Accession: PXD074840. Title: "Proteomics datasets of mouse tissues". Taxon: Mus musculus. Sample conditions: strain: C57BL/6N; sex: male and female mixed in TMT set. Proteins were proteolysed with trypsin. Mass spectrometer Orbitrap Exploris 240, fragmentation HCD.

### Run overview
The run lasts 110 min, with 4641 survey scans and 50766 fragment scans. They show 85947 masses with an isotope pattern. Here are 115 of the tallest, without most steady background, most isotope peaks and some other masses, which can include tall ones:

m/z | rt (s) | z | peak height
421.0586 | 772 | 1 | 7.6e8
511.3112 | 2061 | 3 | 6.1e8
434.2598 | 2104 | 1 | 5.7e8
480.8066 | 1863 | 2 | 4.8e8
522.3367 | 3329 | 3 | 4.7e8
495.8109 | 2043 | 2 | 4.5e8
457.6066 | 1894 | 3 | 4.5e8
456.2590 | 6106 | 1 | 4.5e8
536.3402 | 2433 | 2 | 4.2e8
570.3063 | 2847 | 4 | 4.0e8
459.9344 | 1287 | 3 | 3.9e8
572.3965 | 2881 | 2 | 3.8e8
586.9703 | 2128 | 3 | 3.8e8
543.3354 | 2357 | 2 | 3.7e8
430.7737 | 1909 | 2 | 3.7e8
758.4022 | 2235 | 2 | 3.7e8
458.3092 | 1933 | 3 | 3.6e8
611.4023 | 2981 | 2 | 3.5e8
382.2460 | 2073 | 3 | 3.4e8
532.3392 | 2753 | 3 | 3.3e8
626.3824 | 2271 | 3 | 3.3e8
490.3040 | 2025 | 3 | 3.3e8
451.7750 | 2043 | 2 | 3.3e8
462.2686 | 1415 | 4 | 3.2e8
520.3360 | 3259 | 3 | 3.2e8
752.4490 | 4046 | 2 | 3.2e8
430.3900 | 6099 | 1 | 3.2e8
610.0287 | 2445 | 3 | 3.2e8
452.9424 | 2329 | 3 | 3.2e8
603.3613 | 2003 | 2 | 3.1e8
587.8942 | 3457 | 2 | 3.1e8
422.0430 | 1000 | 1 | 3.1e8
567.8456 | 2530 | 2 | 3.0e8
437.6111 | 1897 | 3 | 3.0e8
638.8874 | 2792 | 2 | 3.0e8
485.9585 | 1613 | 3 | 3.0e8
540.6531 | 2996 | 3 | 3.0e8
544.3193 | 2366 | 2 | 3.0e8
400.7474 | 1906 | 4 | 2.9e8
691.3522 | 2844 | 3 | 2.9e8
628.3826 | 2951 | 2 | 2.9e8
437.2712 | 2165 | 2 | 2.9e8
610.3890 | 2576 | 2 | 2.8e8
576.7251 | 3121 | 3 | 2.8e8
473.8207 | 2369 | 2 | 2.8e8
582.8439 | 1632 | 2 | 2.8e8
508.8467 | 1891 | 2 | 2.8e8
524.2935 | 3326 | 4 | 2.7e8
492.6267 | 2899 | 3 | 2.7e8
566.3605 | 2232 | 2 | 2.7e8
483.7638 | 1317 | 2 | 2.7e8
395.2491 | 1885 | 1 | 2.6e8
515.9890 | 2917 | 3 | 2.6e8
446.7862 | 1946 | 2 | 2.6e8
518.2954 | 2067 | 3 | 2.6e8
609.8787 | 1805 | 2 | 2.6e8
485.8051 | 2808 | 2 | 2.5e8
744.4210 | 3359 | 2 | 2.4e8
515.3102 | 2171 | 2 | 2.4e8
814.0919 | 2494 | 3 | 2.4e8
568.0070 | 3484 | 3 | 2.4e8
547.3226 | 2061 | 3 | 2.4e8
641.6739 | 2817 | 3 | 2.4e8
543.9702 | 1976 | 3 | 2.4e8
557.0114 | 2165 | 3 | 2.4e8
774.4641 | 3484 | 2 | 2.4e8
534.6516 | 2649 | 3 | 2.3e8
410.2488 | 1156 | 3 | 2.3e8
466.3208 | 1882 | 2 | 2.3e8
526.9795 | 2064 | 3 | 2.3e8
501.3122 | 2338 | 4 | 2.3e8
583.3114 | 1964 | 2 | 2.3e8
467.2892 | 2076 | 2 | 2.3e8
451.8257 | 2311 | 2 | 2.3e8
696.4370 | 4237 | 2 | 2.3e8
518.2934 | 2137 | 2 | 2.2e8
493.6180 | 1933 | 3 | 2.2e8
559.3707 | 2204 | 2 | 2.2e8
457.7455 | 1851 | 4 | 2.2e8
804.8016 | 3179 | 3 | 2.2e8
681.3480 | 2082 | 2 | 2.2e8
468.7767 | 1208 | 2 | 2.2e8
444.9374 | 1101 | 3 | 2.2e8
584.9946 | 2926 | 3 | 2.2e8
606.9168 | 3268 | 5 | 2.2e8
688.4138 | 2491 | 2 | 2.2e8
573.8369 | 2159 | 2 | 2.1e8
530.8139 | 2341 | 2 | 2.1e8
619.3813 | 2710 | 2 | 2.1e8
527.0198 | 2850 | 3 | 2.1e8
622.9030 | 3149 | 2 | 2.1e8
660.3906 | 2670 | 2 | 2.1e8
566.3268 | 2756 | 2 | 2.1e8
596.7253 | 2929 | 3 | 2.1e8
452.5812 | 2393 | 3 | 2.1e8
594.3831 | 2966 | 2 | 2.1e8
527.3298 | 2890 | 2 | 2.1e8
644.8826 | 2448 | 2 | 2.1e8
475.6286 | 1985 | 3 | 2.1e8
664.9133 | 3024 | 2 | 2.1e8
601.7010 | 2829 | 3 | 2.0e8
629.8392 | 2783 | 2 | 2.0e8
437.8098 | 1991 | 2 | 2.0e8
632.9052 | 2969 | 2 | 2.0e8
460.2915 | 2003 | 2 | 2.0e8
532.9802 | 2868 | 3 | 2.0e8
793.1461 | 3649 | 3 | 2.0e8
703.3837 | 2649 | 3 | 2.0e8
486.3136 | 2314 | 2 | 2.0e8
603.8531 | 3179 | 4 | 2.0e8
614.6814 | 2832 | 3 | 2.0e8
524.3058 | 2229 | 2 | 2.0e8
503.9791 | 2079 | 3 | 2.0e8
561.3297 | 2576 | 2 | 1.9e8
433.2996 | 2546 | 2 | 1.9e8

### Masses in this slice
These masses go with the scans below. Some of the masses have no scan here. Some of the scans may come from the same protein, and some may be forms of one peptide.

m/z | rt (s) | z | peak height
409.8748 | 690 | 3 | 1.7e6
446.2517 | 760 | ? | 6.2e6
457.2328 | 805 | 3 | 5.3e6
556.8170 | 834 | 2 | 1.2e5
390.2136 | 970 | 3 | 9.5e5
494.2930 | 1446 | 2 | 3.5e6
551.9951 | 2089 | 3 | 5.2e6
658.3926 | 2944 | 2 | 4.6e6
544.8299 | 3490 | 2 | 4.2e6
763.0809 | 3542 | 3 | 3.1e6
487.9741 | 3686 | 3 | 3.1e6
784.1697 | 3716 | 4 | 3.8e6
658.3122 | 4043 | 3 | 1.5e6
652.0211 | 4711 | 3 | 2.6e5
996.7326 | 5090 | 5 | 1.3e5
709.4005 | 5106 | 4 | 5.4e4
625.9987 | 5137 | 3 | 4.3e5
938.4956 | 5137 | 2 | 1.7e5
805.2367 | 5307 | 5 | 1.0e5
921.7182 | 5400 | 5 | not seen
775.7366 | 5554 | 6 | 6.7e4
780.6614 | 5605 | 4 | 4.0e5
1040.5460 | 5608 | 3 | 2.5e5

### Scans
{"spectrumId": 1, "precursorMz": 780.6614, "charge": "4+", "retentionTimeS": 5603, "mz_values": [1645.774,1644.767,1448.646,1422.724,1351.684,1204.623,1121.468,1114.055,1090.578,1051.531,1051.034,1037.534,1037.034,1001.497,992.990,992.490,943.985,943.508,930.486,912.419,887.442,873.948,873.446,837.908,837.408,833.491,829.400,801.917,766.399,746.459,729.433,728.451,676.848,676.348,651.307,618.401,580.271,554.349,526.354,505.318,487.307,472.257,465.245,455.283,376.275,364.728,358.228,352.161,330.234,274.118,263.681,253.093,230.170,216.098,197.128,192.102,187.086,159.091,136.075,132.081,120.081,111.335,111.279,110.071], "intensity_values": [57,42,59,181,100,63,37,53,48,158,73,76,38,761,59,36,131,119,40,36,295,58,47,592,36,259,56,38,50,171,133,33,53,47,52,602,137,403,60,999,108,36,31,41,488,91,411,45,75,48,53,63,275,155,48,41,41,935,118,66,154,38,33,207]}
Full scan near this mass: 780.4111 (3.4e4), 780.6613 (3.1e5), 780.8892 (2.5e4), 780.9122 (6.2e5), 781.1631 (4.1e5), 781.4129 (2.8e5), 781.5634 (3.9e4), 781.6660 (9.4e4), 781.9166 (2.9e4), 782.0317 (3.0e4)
Match: (+229.16)-QPVPEYFNFAHDVLDVWSQLEK(+229.16) (0.99)
Fragment annotation:
110.07 imm. H
120.08 imm. F
136.08 imm. Y
159.09 imm. W
197.13 PV internal
216.10 SQ internal
230.17 whole tag
253.09 HD internal
274.12 WS internal
330.23 a1
352.16 HDV internal
358.23 b1
364.73 y4-H2O(2+)
376.28 y1
455.28 b2
465.25 HDVL internal
487.31 y2-H2O
505.32 y2
526.35 a3
554.35 b3
618.40 y3
728.45 y4-H2O
729.43 y4-NH3
746.46 y4
829.40 b12-NH3(2+)
833.49 y5
837.91 b12(2+)
887.44 b13(2+)
943.51 b6
943.99 b14(2+)
992.49 b15-H2O(2+)
992.99 b15-NH3(2+)
1001.50 b15(2+)
1051.03 b16(2+)
1051.53 b16(2+)+i
1090.58 b7
1204.62 b8
1351.68 b9
1422.72 b10

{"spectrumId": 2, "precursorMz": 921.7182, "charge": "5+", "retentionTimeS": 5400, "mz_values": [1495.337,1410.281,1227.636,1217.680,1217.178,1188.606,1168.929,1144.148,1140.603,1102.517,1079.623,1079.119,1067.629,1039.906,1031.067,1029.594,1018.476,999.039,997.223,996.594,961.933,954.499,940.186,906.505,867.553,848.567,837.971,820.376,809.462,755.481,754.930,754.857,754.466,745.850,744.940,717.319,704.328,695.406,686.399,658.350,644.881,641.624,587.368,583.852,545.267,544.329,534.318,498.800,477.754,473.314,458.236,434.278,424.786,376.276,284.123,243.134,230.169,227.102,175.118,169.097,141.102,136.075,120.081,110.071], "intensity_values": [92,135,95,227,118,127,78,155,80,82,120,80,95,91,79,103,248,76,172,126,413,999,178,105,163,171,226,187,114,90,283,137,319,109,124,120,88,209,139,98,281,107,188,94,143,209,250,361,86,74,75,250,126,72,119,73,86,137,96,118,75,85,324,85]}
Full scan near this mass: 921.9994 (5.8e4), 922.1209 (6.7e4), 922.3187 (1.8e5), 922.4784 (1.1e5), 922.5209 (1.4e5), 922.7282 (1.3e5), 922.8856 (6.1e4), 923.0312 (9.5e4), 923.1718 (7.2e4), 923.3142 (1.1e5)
Match: unassigned

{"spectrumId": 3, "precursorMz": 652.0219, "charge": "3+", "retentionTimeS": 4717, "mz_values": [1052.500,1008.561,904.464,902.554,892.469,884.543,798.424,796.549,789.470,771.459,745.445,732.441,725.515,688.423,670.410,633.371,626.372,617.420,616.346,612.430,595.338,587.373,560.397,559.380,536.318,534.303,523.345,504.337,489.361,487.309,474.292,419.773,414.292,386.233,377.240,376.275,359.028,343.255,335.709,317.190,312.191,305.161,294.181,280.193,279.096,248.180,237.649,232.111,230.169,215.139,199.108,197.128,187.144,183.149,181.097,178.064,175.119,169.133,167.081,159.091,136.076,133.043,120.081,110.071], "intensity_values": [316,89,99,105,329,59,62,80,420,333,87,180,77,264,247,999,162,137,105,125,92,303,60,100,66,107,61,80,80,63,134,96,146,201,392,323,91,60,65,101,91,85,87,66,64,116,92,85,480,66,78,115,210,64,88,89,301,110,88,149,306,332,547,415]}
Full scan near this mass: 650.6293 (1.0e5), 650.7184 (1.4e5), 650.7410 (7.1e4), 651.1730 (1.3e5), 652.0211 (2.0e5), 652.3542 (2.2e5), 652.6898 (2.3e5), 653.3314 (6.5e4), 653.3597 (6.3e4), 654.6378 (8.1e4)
Match: (+229.16)-FPITTLC(+57.02)C(+57.02)VPTLFR (0.99)
Fragment annotation:
120.08 imm. F
133.04 imm. C(cam)
169.13 VP-CO internal
175.12 y1
181.10 PT-H2O internal
187.14 IT-CO internal
197.13 VP internal
199.11 PT internal
215.14 IT internal
230.17 whole tag
294.18 PIT-H2O internal
305.16 y2-NH3
312.19 PIT internal
317.19 y5(2+)
377.24 b1
474.29 b2
536.32 y4
559.38 a3
587.37 b3
616.35 y5-NH3
633.37 y5
670.41 b4-H2O
688.42 b4
732.44 y6
771.46 b5-H2O
789.47 b5
884.54 b6-H2O
892.47 y7
902.55 b6
1052.50 y8

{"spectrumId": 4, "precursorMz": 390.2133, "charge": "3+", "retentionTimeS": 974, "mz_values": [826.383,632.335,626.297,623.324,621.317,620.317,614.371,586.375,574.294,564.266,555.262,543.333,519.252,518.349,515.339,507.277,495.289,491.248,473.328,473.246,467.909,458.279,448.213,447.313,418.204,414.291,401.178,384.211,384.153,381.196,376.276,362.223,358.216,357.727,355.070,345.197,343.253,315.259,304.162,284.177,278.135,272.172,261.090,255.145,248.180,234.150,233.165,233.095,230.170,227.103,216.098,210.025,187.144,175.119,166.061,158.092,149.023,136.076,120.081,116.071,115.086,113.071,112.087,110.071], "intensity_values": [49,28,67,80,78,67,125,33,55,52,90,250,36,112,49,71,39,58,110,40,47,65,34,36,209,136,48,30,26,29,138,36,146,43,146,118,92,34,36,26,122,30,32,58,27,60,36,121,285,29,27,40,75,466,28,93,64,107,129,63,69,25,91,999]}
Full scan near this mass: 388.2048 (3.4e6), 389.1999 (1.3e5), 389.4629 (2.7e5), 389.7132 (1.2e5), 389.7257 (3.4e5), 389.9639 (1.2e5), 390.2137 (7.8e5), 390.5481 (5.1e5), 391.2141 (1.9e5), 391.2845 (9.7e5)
Match: (+229.16)-LAEAHNER (0.99)
Fragment annotation:
110.07 imm. H
112.09 imm. R-NH3
158.09 y1-NH3
175.12 y1
230.17 whole tag
278.14 y4(2+)
304.16 y2
315.26 a1
343.25 b1
384.21 p-H2O(3+)
401.18 y3-NH3
414.29 b2
418.20 y3
515.34 a3
543.33 b3
555.26 y4
586.38 a4
614.37 b4
626.30 y5
826.38 y7

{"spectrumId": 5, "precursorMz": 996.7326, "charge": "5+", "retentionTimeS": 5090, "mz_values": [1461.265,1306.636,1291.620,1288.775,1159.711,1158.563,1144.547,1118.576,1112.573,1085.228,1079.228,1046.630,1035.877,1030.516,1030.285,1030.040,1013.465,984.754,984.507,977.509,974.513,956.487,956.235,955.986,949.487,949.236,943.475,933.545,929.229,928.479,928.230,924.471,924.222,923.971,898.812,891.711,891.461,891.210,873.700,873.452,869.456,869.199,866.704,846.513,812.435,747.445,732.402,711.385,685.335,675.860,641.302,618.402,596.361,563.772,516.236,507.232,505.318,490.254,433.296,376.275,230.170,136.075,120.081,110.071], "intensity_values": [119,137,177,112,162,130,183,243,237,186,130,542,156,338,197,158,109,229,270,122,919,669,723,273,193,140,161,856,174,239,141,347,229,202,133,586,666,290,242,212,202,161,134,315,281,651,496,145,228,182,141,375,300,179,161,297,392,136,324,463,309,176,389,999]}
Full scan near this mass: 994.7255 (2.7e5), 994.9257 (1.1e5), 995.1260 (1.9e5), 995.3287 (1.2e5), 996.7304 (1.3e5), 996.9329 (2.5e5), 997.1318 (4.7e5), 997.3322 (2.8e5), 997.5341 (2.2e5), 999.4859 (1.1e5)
Match: (+229.16)-MEPENK(+229.16)YLPELMAEK(+229.16)DSLDPSFTHAMQLLSVEIEK(+229.16) (0.90)
Fragment annotation:
110.07 imm. H
120.08 imm. F
136.08 imm. Y
230.17 whole tag
376.28 y1
490.25 b2
505.32 y2
618.40 y3
641.30 PSFTHA internal
675.86 b7(2+)
732.40 b8(2+)
747.45 y4
846.51 y5
933.55 y6
974.51 b19(3+)
1035.88 b21(3+)
1046.63 y7
1118.58 b23(3+)
1159.71 y8
1461.27 b19(2+)

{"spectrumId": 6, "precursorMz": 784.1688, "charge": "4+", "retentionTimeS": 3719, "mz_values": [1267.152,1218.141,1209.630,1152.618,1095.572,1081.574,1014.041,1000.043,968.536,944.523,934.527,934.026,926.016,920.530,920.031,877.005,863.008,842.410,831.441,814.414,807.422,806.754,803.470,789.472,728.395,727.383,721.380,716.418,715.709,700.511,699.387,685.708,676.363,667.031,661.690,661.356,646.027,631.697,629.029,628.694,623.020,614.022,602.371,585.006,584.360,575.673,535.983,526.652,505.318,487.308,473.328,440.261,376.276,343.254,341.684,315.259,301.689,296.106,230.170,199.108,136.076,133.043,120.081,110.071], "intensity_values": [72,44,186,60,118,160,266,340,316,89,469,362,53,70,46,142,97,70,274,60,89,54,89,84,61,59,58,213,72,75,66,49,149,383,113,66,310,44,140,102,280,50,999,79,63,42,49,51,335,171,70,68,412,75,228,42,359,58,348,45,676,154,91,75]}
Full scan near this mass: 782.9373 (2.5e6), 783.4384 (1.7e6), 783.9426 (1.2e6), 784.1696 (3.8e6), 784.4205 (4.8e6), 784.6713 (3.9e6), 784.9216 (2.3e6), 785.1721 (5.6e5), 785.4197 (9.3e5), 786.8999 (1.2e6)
Match: (+229.16)-IK(+229.16)PTRPFC(+57.02)FFNC(+57.02)YLDNPEK(+229.16) (0.99)
Fragment annotation:
120.08 imm. F
133.04 imm. C(cam)
136.08 imm. Y
199.11 PT internal
230.17 whole tag
301.69 y3(2+)
315.26 a1
343.25 b1
376.28 y1
487.31 y2-H2O
505.32 y2
535.98 b9(3+)
584.36 y3-H2O
585.01 b10(3+)
602.37 y3
623.02 b11(3+)
676.36 b12(3+)
699.39 y4-NH3
700.51 b2
716.42 y4
803.47 b9(2+)
806.75 b15(3+)
814.41 y5-NH3
831.44 y5
877.01 b10(2+)
934.03 b11(2+)
934.53 b11(2+)+i
944.52 y6
1014.04 b12(2+)
1095.57 b13(2+)
1209.63 b15(2+)

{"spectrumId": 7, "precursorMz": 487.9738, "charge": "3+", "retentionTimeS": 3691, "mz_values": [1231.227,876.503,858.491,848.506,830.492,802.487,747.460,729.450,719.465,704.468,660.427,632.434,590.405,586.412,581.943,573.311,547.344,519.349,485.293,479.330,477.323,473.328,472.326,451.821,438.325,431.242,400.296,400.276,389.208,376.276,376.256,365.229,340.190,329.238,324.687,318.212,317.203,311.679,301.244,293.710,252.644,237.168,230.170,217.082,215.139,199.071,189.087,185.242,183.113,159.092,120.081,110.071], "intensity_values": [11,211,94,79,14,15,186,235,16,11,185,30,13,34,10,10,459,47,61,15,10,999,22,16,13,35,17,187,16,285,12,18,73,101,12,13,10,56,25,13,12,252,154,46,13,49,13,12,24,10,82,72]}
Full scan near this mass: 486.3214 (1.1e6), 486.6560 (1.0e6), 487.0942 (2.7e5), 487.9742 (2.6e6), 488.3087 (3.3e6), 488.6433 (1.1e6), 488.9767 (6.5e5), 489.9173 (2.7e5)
Match: (+229.16)-VAFISELPK(+229.16) (0.99)
Fragment annotation:
120.08 imm. F
189.09 SE-CO internal
199.07 SE-H2O internal
217.08 SE internal
230.17 whole tag
237.17 y2(2+)
293.71 y3(2+)
301.24 a1
329.24 b1
376.28 y1
400.28 b2
473.33 y2
519.35 a3
547.34 b3
586.41 y3
632.43 a4
660.43 b4
719.47 a5
729.45 b5-H2O
747.46 b5
802.49 y5
848.51 a6
858.49 b6-H2O
876.50 b6

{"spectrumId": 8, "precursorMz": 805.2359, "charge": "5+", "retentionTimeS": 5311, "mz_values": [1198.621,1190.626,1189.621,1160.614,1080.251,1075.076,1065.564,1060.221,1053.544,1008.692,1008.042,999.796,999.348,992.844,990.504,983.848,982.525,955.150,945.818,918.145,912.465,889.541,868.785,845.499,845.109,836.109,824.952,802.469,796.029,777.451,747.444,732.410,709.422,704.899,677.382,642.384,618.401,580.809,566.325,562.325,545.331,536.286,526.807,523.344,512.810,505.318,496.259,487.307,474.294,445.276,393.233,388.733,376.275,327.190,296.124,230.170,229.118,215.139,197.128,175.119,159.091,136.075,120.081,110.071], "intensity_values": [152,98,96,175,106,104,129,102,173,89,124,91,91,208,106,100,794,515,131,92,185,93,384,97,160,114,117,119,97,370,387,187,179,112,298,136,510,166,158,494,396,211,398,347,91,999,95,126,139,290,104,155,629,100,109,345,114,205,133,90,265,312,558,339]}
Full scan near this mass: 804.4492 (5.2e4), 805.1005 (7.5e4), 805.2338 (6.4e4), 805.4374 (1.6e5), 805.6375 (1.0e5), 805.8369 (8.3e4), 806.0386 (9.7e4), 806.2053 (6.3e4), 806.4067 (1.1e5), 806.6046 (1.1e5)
Against scan 5, the neutral mass is about 957.48 Da lighter. Recurring here: that scan's y1, y2, y3 and y4. Shifted by that mass, divided by the ion's charge: that scan's b19(2+) to 982.53 (b13(2+) here).
Match: (+229.16)-YLPELMAEK(+229.16)DSLDPSFTHAMQLLSVEIEK(+229.16) (0.99)
Fragment annotation:
110.07 imm. H
120.08 imm. F
136.08 imm. Y
229.12 LD internal
230.17 whole tag
376.28 y1
393.23 b1
487.31 y2-H2O
505.32 y2
618.40 y3
732.41 b4
747.44 y4
824.95 b10(2+)
845.11 b18(3+)
845.50 b5
868.79 b19(3+)
912.47 b20(3+)
955.15 b21(3+)
982.53 b13(2+)
992.84 b22(3+)
1065.56 b15-H2O(2+)
1189.62 b17-H2O(2+)
1198.62 b17(2+)

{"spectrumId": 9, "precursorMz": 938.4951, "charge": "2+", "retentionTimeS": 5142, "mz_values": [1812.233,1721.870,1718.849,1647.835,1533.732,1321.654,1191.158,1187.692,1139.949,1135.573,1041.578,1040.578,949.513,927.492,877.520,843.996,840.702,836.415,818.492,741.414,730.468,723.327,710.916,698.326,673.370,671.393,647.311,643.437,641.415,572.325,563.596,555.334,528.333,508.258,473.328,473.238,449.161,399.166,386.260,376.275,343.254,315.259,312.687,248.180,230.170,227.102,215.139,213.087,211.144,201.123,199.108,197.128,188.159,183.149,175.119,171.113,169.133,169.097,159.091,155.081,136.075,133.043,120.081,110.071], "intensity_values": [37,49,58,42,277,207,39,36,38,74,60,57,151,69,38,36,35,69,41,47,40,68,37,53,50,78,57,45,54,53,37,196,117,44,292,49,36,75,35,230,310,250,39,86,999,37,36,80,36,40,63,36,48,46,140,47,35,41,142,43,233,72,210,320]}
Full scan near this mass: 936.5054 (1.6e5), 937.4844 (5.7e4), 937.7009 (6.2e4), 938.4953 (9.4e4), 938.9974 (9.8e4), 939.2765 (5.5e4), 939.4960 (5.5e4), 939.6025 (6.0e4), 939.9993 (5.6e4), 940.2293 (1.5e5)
Match: (+229.16)-LPDWWLISVAC(+57.02)MR (0.99)
Fragment annotation:
133.04 imm. C(cam)
159.09 imm. W
175.12 y1
230.17 whole tag
315.26 a1
343.25 b1
399.17 PDW internal
449.16 y3-NH3
555.33 b3
698.33 PDWWL internal
723.33 y6
741.41 b4
836.42 y7
927.49 b5
1040.58 b6
1041.58 b6+i
1135.57 y9
1321.65 y10
1533.73 y12

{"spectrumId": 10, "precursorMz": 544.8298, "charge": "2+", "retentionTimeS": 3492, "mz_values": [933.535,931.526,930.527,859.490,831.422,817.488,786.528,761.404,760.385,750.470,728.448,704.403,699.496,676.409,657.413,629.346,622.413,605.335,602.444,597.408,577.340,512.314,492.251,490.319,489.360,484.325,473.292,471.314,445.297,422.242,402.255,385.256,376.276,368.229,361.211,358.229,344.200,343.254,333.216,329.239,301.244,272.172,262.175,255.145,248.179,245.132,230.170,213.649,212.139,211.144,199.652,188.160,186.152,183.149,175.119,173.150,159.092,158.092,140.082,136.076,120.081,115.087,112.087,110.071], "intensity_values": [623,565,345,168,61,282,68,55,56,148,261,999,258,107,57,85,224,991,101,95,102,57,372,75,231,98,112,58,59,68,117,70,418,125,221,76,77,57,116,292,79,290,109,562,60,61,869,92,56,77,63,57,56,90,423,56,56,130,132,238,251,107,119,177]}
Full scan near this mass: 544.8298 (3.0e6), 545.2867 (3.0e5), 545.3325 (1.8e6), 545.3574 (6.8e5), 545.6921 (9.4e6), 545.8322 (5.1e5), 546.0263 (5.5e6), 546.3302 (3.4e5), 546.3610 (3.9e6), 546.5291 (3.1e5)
Match: (+229.16)-MMLVLPR (0.99)
Fragment annotation:
112.09 imm. R-NH3
158.09 y1-NH3
175.12 y1
183.15 LP-CO internal
211.14 LP internal
230.17 whole tag
245.13 ML internal
255.15 y2-NH3
272.17 y2
333.22 a1
344.20 MLV internal
361.21 b1
368.23 y3-NH3
385.26 y3
484.33 y4
492.25 b2
577.34 a3
597.41 y5
605.34 b3
676.41 a4
704.40 b4
728.45 y6
817.49 b5
Probably mixed in: (+229.16)-VPPVQVSPLIK(+229.16) [z=3] - y1 376.28, y2 489.36, y3 602.44, b4 622.41, y4 699.50, b5 750.47, y5 786.53

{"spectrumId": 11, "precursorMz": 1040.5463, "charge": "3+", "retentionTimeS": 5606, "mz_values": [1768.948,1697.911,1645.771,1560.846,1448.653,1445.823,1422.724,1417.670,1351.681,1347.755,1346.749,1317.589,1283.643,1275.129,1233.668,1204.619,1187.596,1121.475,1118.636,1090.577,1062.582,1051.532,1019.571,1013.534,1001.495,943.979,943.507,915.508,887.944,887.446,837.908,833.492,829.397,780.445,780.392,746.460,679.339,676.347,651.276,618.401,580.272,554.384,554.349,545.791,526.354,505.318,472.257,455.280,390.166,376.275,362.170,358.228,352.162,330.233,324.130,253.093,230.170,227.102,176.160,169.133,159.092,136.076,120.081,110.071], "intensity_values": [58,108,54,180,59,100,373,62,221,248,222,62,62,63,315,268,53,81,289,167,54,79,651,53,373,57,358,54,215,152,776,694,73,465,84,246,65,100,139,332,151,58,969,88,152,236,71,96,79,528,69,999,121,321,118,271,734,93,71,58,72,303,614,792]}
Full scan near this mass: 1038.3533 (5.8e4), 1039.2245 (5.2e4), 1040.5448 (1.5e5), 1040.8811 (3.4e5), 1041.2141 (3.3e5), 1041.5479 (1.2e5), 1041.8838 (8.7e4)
Same neutral mass as scan 1, in a different charge state and at about the same time. The peaks in common include that scan's b13(2+), b14(2+), b15(2+), y1, y2, y3, y4 and y5.
Match: (+229.16)-QPVPEYFNFAHDVLDVWSQLEK(+229.16) (0.99)
Fragment annotation:
110.07 imm. H
120.08 imm. F
136.08 imm. Y
159.09 imm. W
227.10 PE internal
230.17 whole tag
253.09 HD internal
324.13 AHD internal
330.23 a1
352.16 HDV internal
358.23 b1
376.28 y1
390.17 PEY internal
455.28 b2
505.32 y2
526.35 a3
554.35 b3
618.40 y3
651.28 PEYFN internal
746.46 y4
780.39 b11(2+)
780.45 b5
829.40 b12-NH3(2+)
833.49 y5
837.91 b12(2+)
887.45 b13(2+)
887.94 b13(2+)+i
915.51 a6
943.51 b6
943.98 b14(2+)
1001.50 b15(2+)
1019.57 y6
1062.58 a7
1090.58 b7
1118.64 y7
1187.60 b18(2+)
1204.62 b8
1233.67 y8
1275.13 y19-NH3(2+)
1283.64 y19(2+)
1346.75 y9
1347.76 y9+i
1351.68 b9
1422.72 b10
1445.82 y10
1560.85 y11
1697.91 y12
1768.95 y13

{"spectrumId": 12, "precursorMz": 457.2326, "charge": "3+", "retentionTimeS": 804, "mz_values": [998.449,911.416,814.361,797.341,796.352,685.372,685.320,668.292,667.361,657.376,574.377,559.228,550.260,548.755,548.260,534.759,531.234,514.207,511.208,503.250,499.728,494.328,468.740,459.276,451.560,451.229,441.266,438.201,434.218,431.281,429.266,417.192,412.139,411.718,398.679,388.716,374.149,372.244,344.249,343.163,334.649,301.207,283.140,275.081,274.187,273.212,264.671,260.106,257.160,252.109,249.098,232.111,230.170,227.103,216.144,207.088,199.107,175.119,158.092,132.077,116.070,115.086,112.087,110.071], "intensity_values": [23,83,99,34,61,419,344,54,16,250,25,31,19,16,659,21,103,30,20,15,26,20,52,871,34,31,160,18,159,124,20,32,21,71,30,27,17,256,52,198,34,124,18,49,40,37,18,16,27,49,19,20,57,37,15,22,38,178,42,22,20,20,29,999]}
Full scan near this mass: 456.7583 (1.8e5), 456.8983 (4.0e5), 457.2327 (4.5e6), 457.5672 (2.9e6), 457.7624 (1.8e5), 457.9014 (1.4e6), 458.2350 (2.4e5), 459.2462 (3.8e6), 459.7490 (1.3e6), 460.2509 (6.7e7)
Match: (+229.16)-AASPEHNC(+57.02)VR (0.99)
Fragment annotation:
110.07 imm. H
112.09 imm. R-NH3
158.09 y1-NH3
175.12 y1
199.11 PE-CO internal
227.10 PE internal
230.17 whole tag
232.11 C(+57.02)V-CO internal
252.11 HN internal
257.16 y2-NH3
260.11 C(+57.02)V internal
273.21 a1
274.19 y2
275.08 NC(+57.02) internal
301.21 b1
334.65 y5-NH3(2+)
343.16 y5(2+)
344.25 a2
372.24 b2
374.15 NC(+57.02)V internal
398.68 y6-H2O(2+)
411.72 b6(2+)
412.14 HNC(+57.02) internal
417.19 y3-NH3
431.28 a3
434.22 y3
441.27 b3-H2O
451.23 p-H2O(3+)
451.56 p-NH3(3+)
459.28 b3
468.74 b7(2+)
499.73 y8(2+)
511.21 HNC(+57.02)V internal
531.23 y4-NH3
548.26 y4
548.76 b8(2+)
657.38 a5
667.36 b5-H2O
668.29 y5-NH3
685.32 y5
685.37 b5
796.35 y6-H2O
797.34 y6-NH3
814.36 y6
911.42 y7
998.45 y8

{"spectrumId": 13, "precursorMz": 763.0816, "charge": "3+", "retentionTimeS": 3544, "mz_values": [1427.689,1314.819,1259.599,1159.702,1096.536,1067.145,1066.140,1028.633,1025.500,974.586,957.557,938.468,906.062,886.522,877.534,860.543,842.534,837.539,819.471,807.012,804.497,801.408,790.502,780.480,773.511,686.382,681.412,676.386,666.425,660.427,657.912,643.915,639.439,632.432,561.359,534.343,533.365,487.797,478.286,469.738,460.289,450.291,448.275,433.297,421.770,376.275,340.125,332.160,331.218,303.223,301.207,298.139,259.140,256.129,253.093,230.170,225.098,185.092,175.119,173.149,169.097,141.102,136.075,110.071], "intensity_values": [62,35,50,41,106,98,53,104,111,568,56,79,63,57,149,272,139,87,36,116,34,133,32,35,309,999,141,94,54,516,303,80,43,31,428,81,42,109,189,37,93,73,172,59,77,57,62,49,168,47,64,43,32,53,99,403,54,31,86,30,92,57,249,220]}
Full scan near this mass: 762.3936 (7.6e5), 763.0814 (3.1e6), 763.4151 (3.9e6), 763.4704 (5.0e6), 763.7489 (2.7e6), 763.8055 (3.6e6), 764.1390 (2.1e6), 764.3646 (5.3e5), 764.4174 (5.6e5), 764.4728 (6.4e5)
Match: (+229.16)-AFIVLSPAYASHDPEALTR (0.99)
Fragment annotation:
110.07 imm. H
136.08 imm. Y
141.10 PA-CO internal
169.10 PA internal
175.12 y1
185.09 SP internal
225.10 SH internal
230.17 whole tag
253.09 HD internal
256.13 SPA internal
259.14 y2-NH3
298.14 PEA internal
301.21 b1
332.16 PAY internal
340.13 SHD internal
448.28 b2
460.29 y4
469.74 y8(2+)
533.37 a3
561.36 b3
632.43 a4
660.43 b4
686.38 y6
773.51 b5
801.41 y7
842.53 b6-H2O
860.54 b6
938.47 y8
1025.50 y9
1028.63 b8
1096.54 y10
1259.60 y11
1427.69 y13
Probably mixed in: (+229.16)-TFPTPIAK(+229.16)PPVFTGK(+229.16) [z=3] - y1 376.28, y2 433.30, b2 478.29, y3 534.34, b4 676.39, y4 681.41, y5 780.48, y6 877.53, b6 886.52, b7 957.56, y7 974.59, b8 1314.82

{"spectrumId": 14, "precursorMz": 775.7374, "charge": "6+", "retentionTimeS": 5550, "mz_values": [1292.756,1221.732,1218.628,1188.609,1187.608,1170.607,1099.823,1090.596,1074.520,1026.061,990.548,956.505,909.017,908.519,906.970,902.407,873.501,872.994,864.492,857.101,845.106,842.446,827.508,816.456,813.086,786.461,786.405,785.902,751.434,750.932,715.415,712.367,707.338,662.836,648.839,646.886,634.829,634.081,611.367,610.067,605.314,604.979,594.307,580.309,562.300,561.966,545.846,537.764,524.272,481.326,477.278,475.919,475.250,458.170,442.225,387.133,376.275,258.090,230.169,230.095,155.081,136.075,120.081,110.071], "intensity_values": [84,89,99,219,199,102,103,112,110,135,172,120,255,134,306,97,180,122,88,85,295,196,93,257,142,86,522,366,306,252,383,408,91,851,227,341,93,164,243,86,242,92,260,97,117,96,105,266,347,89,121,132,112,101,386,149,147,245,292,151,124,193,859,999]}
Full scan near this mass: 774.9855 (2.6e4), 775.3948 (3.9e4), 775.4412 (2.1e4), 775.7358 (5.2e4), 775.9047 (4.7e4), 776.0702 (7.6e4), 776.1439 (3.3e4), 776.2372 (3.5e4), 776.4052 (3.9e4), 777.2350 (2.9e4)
Match: (+229.16)-YAHLNMDLHVFIEVFGPPC(+57.02)EAYALMAHAMEEVK(+229.16)K(+229.16) with an M+1 precursor (0.99)
Fragment annotation:
110.07 imm. H
120.08 imm. F
136.08 imm. Y
155.08 GP internal
230.10 PC(+57.02)-CO internal
230.17 whole tag
258.09 PC(+57.02) internal
376.28 y1
387.13 PC(+57.02)E internal
442.23 b9(3+)
458.17 PC(+57.02)EA internal
475.25 b10(3+)
477.28 y8(3+)
481.33 y4(2+)
524.27 b11(3+)
537.76 b7(2+)
545.85 y5(2+)
561.97 b12(3+)
562.30 b12(3+)+i
594.31 b8(2+)
604.98 b13(3+)
605.31 b13(3+)+i
611.37 y6(2+)
646.89 y7(2+)
662.84 b9(2+)
712.37 b10(2+)
715.42 y8(2+)
750.93 y9(2+)
751.43 y9(2+)+i
785.90 b11(2+)
786.41 b11(2+)+i
816.46 y10(2+)
842.45 b12(2+)
845.11 y18(3+)
864.49 y11-NH3(2+)
872.99 y11(2+)
873.50 y11(2+)+i
906.97 b13(2+)
908.52 y12(2+)
909.02 y12(2+)+i
956.51 b14(2+)
1074.52 b7
1187.61 b8
1188.61 b8+i
1218.63 y17(2+)
1221.73 y6
1292.76 y7

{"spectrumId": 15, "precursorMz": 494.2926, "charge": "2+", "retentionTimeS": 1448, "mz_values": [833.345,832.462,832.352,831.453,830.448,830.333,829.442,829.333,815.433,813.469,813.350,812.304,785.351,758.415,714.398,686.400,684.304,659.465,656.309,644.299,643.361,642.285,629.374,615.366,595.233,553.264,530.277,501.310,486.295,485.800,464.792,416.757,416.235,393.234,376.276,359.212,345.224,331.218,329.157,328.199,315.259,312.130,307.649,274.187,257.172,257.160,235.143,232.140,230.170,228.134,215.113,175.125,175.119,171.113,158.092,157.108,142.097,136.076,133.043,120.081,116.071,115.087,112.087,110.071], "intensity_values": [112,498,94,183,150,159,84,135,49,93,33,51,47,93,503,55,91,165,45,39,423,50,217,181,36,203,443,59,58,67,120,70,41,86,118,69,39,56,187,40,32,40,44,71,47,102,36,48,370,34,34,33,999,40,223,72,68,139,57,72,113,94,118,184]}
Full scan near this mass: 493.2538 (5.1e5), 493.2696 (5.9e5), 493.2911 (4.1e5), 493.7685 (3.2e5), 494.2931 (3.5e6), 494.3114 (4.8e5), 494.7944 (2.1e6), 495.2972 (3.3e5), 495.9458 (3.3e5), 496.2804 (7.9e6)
Match: (+229.16)-EGNIAVR (0.99)
Fragment annotation:
112.09 imm. R-NH3
157.11 y1-H2O
158.09 y1-NH3
175.12 y1
230.17 whole tag
257.16 y2-NH3
274.19 y2
328.20 y3-NH3
331.22 a1
345.22 y3
359.21 b1
416.24 b2
530.28 b3
615.37 a4
629.37 y6
643.36 b4
686.40 a5
714.40 b5
813.47 b6

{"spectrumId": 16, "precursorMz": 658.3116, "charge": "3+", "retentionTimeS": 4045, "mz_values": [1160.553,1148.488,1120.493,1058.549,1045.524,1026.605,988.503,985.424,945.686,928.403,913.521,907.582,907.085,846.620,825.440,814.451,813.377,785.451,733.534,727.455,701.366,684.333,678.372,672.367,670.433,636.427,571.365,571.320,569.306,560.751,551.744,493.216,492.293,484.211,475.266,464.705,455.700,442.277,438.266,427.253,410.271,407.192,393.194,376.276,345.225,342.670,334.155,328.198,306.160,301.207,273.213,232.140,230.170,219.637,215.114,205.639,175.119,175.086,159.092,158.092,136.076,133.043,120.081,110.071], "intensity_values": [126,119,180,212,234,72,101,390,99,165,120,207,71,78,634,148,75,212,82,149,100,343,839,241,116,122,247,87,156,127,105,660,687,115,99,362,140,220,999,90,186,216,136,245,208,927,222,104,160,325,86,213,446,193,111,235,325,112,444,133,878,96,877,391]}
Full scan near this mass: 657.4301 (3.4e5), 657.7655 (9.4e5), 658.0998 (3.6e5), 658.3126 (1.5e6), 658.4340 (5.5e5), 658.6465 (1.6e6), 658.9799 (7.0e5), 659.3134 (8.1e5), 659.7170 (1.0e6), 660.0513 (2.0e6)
Match: (+229.16)-AHMDEDGYFWFLGR (0.99)
Fragment annotation:
110.07 imm. H
120.08 imm. F
136.08 imm. Y
158.09 y1-NH3
159.09 imm. W
175.12 y1
215.11 y2-NH3
219.64 b2(2+)
230.17 whole tag
232.14 y2
273.21 a1
301.21 b1
306.16 FW-CO internal
328.20 y3-NH3
334.16 FW internal
342.67 b4(2+)
345.23 y3
407.19 b5(2+)
410.27 a2
438.27 b2
455.70 b6-H2O(2+)
464.71 b6(2+)
475.27 y4-NH3
484.21 b7-H2O(2+)
492.29 y4
493.22 b7(2+)
569.31 b3
678.37 y5
684.33 b4
813.38 b5
825.44 y6
928.40 b6
985.42 b7
988.50 y7
1045.52 y8
1120.49 a8
1148.49 b8
1160.55 y9

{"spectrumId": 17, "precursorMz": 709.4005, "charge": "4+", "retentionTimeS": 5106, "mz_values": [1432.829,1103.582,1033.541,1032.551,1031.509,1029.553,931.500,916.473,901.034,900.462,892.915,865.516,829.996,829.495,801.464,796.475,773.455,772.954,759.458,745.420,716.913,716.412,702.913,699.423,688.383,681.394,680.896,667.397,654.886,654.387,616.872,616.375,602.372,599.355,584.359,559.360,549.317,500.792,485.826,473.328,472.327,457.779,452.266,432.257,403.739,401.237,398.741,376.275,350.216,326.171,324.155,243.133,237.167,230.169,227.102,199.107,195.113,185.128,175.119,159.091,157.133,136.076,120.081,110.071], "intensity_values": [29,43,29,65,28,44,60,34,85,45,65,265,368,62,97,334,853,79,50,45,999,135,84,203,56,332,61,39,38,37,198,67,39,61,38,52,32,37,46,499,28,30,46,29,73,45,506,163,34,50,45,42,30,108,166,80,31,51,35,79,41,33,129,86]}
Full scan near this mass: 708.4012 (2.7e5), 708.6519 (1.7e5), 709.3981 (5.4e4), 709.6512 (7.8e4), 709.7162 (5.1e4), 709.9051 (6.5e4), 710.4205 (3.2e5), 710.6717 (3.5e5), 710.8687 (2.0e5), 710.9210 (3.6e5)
Match: (+229.16)-IHTQPPPPPIPEVVATWEAISLGR (0.90)
Fragment annotation:
110.07 imm. H
159.09 imm. W
175.12 y1
230.17 whole tag
403.74 b5(2+)
432.26 y4
452.27 b6(2+)
500.79 b7(2+)
549.32 b8(2+)
599.36 y6-NH3
616.38 y6
654.39 b10(2+)
654.89 b10(2+)+i
702.91 b11(2+)
745.42 y7
931.50 y8
1032.55 y9
1103.58 y10

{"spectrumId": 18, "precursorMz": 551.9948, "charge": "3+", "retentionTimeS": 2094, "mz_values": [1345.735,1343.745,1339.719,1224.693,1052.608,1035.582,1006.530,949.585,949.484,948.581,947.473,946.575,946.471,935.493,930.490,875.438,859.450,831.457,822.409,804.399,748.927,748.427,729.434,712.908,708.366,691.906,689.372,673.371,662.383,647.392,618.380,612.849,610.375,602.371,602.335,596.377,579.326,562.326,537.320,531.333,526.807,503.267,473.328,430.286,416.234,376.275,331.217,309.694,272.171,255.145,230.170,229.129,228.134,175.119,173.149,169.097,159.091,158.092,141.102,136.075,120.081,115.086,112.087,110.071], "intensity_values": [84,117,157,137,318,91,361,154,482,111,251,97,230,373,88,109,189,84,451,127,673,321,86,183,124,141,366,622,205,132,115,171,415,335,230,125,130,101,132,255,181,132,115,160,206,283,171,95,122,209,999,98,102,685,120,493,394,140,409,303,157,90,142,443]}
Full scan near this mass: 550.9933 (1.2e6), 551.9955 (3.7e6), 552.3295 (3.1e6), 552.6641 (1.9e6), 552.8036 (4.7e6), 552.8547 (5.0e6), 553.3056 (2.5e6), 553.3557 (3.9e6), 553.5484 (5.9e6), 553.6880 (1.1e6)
Match: (+229.16)-TVTAPYK(+229.16)YPR (0.99)
Fragment annotation:
112.09 imm. R-NH3
136.08 imm. Y
158.09 y1-NH3
175.12 y1
230.17 whole tag
255.15 y2-NH3
272.17 y2
331.22 b1
430.29 b2
526.81 y6(2+)
531.33 b3
562.33 y7(2+)
602.37 b4
610.38 b7(2+)
612.85 y8(2+)
618.38 PYK(+229.16) internal
662.38 y9(2+)
691.91 b8(2+)
1035.58 y6-NH3
1052.61 y6
1224.69 y8

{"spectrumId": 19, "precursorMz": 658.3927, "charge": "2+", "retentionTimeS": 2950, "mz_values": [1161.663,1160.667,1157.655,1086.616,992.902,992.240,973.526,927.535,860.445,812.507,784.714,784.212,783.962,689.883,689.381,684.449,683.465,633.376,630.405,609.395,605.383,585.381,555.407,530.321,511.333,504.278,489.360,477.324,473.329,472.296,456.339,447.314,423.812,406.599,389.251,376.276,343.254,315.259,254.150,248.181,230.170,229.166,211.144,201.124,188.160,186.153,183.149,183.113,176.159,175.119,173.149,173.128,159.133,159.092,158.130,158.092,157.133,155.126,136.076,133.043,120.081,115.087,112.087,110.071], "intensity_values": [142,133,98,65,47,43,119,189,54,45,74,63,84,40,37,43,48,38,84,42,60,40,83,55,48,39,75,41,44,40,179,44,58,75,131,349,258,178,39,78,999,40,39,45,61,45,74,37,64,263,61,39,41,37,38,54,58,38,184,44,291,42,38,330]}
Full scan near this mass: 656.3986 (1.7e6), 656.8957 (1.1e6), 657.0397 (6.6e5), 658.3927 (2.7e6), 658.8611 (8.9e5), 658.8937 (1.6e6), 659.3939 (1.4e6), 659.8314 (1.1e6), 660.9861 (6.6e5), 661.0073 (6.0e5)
Match: (+229.16)-LLVQEDLTR (0.99)
Fragment annotation:
112.09 imm. R-NH3
158.09 y1-NH3
175.12 y1
230.17 whole tag
315.26 a1
343.25 b1
389.25 y3
456.34 b2
504.28 y4
555.41 b3
683.47 b4
812.51 b5
860.45 y7
927.54 b6
973.53 y8

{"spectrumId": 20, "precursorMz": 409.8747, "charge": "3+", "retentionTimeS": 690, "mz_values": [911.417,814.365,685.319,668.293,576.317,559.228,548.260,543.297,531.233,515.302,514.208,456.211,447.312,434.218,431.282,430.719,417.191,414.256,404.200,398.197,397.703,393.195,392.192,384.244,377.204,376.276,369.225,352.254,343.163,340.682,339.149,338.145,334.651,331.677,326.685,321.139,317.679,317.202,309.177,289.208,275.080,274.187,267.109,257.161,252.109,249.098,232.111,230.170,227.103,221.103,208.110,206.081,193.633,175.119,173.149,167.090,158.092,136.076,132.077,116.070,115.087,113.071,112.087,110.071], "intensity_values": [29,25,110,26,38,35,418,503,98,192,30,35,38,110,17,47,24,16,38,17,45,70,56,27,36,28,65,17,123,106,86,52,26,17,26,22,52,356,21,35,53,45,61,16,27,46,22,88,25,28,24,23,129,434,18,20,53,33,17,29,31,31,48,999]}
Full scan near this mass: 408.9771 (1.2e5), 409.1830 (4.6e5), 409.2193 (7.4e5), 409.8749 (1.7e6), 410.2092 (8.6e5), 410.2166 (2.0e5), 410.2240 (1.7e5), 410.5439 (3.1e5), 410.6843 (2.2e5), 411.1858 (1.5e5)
Compared with scan 12, this peptide measures about 142.07 Da lighter. Recurring here: scan 12's y1, y2, y3, y4, y5, y5(2+), y6 and y7. Moved by the same mass, divided by the ion's charge: scan 12's b3 to 317.20 (b1 here), b5 to 543.30 (b3 here), b6(2+) to 340.68 (b4(2+) here), b7(2+) to 397.70 (b5(2+) here).
Match: (+229.16)-SPEHNC(+57.02)VR (0.99)
Fragment annotation:
110.07 imm. H
112.09 imm. R-NH3
158.09 y1-NH3
175.12 y1
227.10 PE internal
230.17 whole tag
249.10 EH-H2O internal
252.11 HN internal
257.16 y2-NH3
267.11 EH internal
274.19 y2
275.08 NC(+57.02) internal
289.21 a1
317.20 b1
331.68 b4-H2O(2+)
334.65 y5-NH3(2+)
340.68 b4(2+)
343.16 y5(2+)
397.70 b5(2+)
404.20 p-NH3(3+)
414.26 b2
417.19 y3-NH3
434.22 y3
456.21 y7(2+)
515.30 a3
531.23 y4-NH3
543.30 b3
548.26 y4
668.29 y5-NH3
685.32 y5
814.37 y6
911.42 y7

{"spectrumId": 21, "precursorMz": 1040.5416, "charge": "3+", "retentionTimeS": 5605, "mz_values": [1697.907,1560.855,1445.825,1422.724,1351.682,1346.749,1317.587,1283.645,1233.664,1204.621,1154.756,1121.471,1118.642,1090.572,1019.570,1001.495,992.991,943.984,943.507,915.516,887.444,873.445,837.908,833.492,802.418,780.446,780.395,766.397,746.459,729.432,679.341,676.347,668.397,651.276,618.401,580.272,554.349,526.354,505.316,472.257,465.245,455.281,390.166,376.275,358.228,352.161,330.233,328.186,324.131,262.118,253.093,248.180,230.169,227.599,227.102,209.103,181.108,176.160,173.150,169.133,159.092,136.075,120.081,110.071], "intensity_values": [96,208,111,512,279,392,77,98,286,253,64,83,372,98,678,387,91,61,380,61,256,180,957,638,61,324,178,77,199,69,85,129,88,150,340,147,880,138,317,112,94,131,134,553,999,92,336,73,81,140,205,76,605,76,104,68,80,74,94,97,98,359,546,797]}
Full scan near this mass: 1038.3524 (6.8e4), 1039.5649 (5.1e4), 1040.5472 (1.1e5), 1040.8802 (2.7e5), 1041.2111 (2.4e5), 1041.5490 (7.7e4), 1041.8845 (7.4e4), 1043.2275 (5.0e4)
The same neutral mass as scan 1, in a different charge state and at about the same time. Shared peaks include that scan's b13(2+), b14(2+), b15(2+), y1, y2, y3, y4 and y5.
Match: (+229.16)-QPVPEYFNFAHDVLDVWSQLEK(+229.16) (0.99)
Fragment annotation:
110.07 imm. H
120.08 imm. F
136.08 imm. Y
159.09 imm. W
181.11 AH-CO internal
209.10 AH internal
227.10 PE internal
230.17 whole tag
253.09 HD internal
262.12 FN internal
324.13 AHD internal
328.19 DVL internal
330.23 a1
352.16 HDV internal
358.23 b1
376.28 y1
390.17 PEY internal
455.28 b2
465.25 HDVL internal
505.32 y2
526.35 a3
554.35 b3
618.40 y3
651.28 PEYFN internal
729.43 y4-NH3
746.46 y4
780.40 b11(2+)
780.45 b5
833.49 y5
837.91 b12(2+)
887.44 b13(2+)
915.52 a6
943.51 b6
943.98 b14(2+)
992.99 b15-NH3(2+)
1001.50 b15(2+)
1019.57 y6
1090.57 b7
1118.64 y7
1204.62 b8
1233.66 y8
1283.65 y19(2+)
1346.75 y9
1351.68 b9
1422.72 b10
1445.83 y10
1560.86 y11
1697.91 y12

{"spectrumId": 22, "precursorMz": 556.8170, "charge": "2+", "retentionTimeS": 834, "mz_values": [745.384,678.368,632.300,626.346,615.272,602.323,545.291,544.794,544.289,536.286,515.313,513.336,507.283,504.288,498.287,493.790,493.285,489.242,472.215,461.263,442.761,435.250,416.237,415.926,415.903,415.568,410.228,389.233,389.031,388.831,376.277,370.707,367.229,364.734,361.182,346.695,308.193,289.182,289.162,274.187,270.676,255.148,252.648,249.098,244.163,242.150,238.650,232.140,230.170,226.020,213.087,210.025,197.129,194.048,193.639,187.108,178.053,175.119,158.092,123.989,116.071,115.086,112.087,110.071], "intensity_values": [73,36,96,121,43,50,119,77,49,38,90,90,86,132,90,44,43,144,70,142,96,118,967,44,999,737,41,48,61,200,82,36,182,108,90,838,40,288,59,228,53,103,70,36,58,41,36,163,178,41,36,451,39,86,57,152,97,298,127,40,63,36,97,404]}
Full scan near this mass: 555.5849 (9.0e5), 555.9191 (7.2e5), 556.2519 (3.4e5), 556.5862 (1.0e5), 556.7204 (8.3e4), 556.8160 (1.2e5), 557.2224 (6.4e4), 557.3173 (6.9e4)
Match: unknown

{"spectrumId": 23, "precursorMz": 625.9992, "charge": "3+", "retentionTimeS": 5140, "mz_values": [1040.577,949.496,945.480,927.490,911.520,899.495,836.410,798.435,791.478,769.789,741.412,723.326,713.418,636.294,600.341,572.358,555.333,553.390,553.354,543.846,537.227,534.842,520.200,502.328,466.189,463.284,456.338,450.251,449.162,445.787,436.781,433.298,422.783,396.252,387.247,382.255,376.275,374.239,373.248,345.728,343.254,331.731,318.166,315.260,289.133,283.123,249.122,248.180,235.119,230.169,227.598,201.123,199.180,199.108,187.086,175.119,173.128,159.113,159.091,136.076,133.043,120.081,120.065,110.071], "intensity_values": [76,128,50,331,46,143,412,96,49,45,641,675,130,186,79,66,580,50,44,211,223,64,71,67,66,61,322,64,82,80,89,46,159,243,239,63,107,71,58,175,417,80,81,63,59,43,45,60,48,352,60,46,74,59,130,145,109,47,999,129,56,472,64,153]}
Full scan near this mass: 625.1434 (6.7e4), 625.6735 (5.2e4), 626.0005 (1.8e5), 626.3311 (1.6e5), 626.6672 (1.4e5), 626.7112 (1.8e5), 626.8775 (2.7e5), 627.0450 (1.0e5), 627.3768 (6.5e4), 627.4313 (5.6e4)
Same neutral mass as scan 9, at another charge and at about the same time. Shared peaks include scan 9's b1, b3, b4, b5, b6, y1, y6 and y7.
Match: (+229.16)-LPDWWLISVAC(+57.02)MR (0.99)
Fragment annotation:
133.04 imm. C(cam)
159.09 imm. W
173.13 IS-CO internal
175.12 y1
201.12 IS internal
230.17 whole tag
289.13 y2-NH3
315.26 a1
343.25 b1
449.16 y3-NH3
466.19 y3
520.20 y4-NH3
537.23 y4
555.33 b3
636.29 y5
713.42 a4
723.33 y6
741.41 b4
836.41 y7
899.50 a5
927.49 b5
949.50 y8
1040.58 b6

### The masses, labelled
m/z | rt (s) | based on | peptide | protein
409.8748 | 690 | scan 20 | (+229.16)-SPEHNC(+57.02)VR | Acsm5
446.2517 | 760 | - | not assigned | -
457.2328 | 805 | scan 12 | (+229.16)-AASPEHNC(+57.02)VR | Acsm5
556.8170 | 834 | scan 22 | not assigned | -
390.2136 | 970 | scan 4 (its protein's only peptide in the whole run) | (+229.16)-LAEAHNER | Sepsecs (rests on one peptide)
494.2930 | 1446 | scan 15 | (+229.16)-EGNIAVR | Acsm5
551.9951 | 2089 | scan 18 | (+229.16)-TVTAPYK(+229.16)YPR | Acsm5
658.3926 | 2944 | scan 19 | (+229.16)-LLVQEDLTR | Acsm5
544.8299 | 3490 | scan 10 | (+229.16)-MMLVLPR | Acsm5
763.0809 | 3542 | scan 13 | (+229.16)-AFIVLSPAYASHDPEALTR | Acsm5
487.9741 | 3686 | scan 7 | (+229.16)-VAFISELPK(+229.16) | Acsm5
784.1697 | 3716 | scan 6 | (+229.16)-IK(+229.16)PTRPFC(+57.02)FFNC(+57.02)YLDNPEK(+229.16) | Acsm5
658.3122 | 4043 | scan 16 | (+229.16)-AHMDEDGYFWFLGR | Acsm5
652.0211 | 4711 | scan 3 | (+229.16)-FPITTLC(+57.02)C(+57.02)VPTLFR | Acsm5
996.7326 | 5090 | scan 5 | (+229.16)-MEPENK(+229.16)YLPELMAEK(+229.16)DSLDPSFTHAMQLLSVEIEK(+229.16) | Khdrbs1
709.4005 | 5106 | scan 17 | (+229.16)-IHTQPPPPPIPEVVATWEAISLGR | Acsm5
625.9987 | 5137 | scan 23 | (+229.16)-LPDWWLISVAC(+57.02)MR | Acsm5
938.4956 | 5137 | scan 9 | (+229.16)-LPDWWLISVAC(+57.02)MR | Acsm5
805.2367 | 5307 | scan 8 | (+229.16)-YLPELMAEK(+229.16)DSLDPSFTHAMQLLSVEIEK(+229.16) | Khdrbs1
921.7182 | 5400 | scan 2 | not assigned | -
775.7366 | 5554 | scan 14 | (+229.16)-YAHLNMDLHVFIEVFGPPC(+57.02)EAYALMAHAMEEVK(+229.16)K(+229.16) with an M+1 precursor | Khdrbs1
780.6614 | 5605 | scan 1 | (+229.16)-QPVPEYFNFAHDVLDVWSQLEK(+229.16) | Acsm5
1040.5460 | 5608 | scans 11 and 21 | (+229.16)-QPVPEYFNFAHDVLDVWSQLEK(+229.16) | Acsm5

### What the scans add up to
- Scans 1, 3, 6, 7, 9, 10, 11, 12, 13, 15, 16, 17, 18, 19, 20, 21 and 23: 14 peptides of Acyl-coenzyme A synthetase ACSM5, mitochondrial (Acsm5, Q8BGA8). These scans cover residues 22-67, 117-136, 208-217, 311-333, 415-440, 456-469, 515-533, 541-550 and 552-560 of its 578 residues.
- Scans 5, 8 and 14: 3 peptides of KH domain-containing, RNA-binding, signal transduction-associated protein 1 (Khdrbs1, Q60749). These scans cover residues 97-131 and 220-253 of its 443 residues.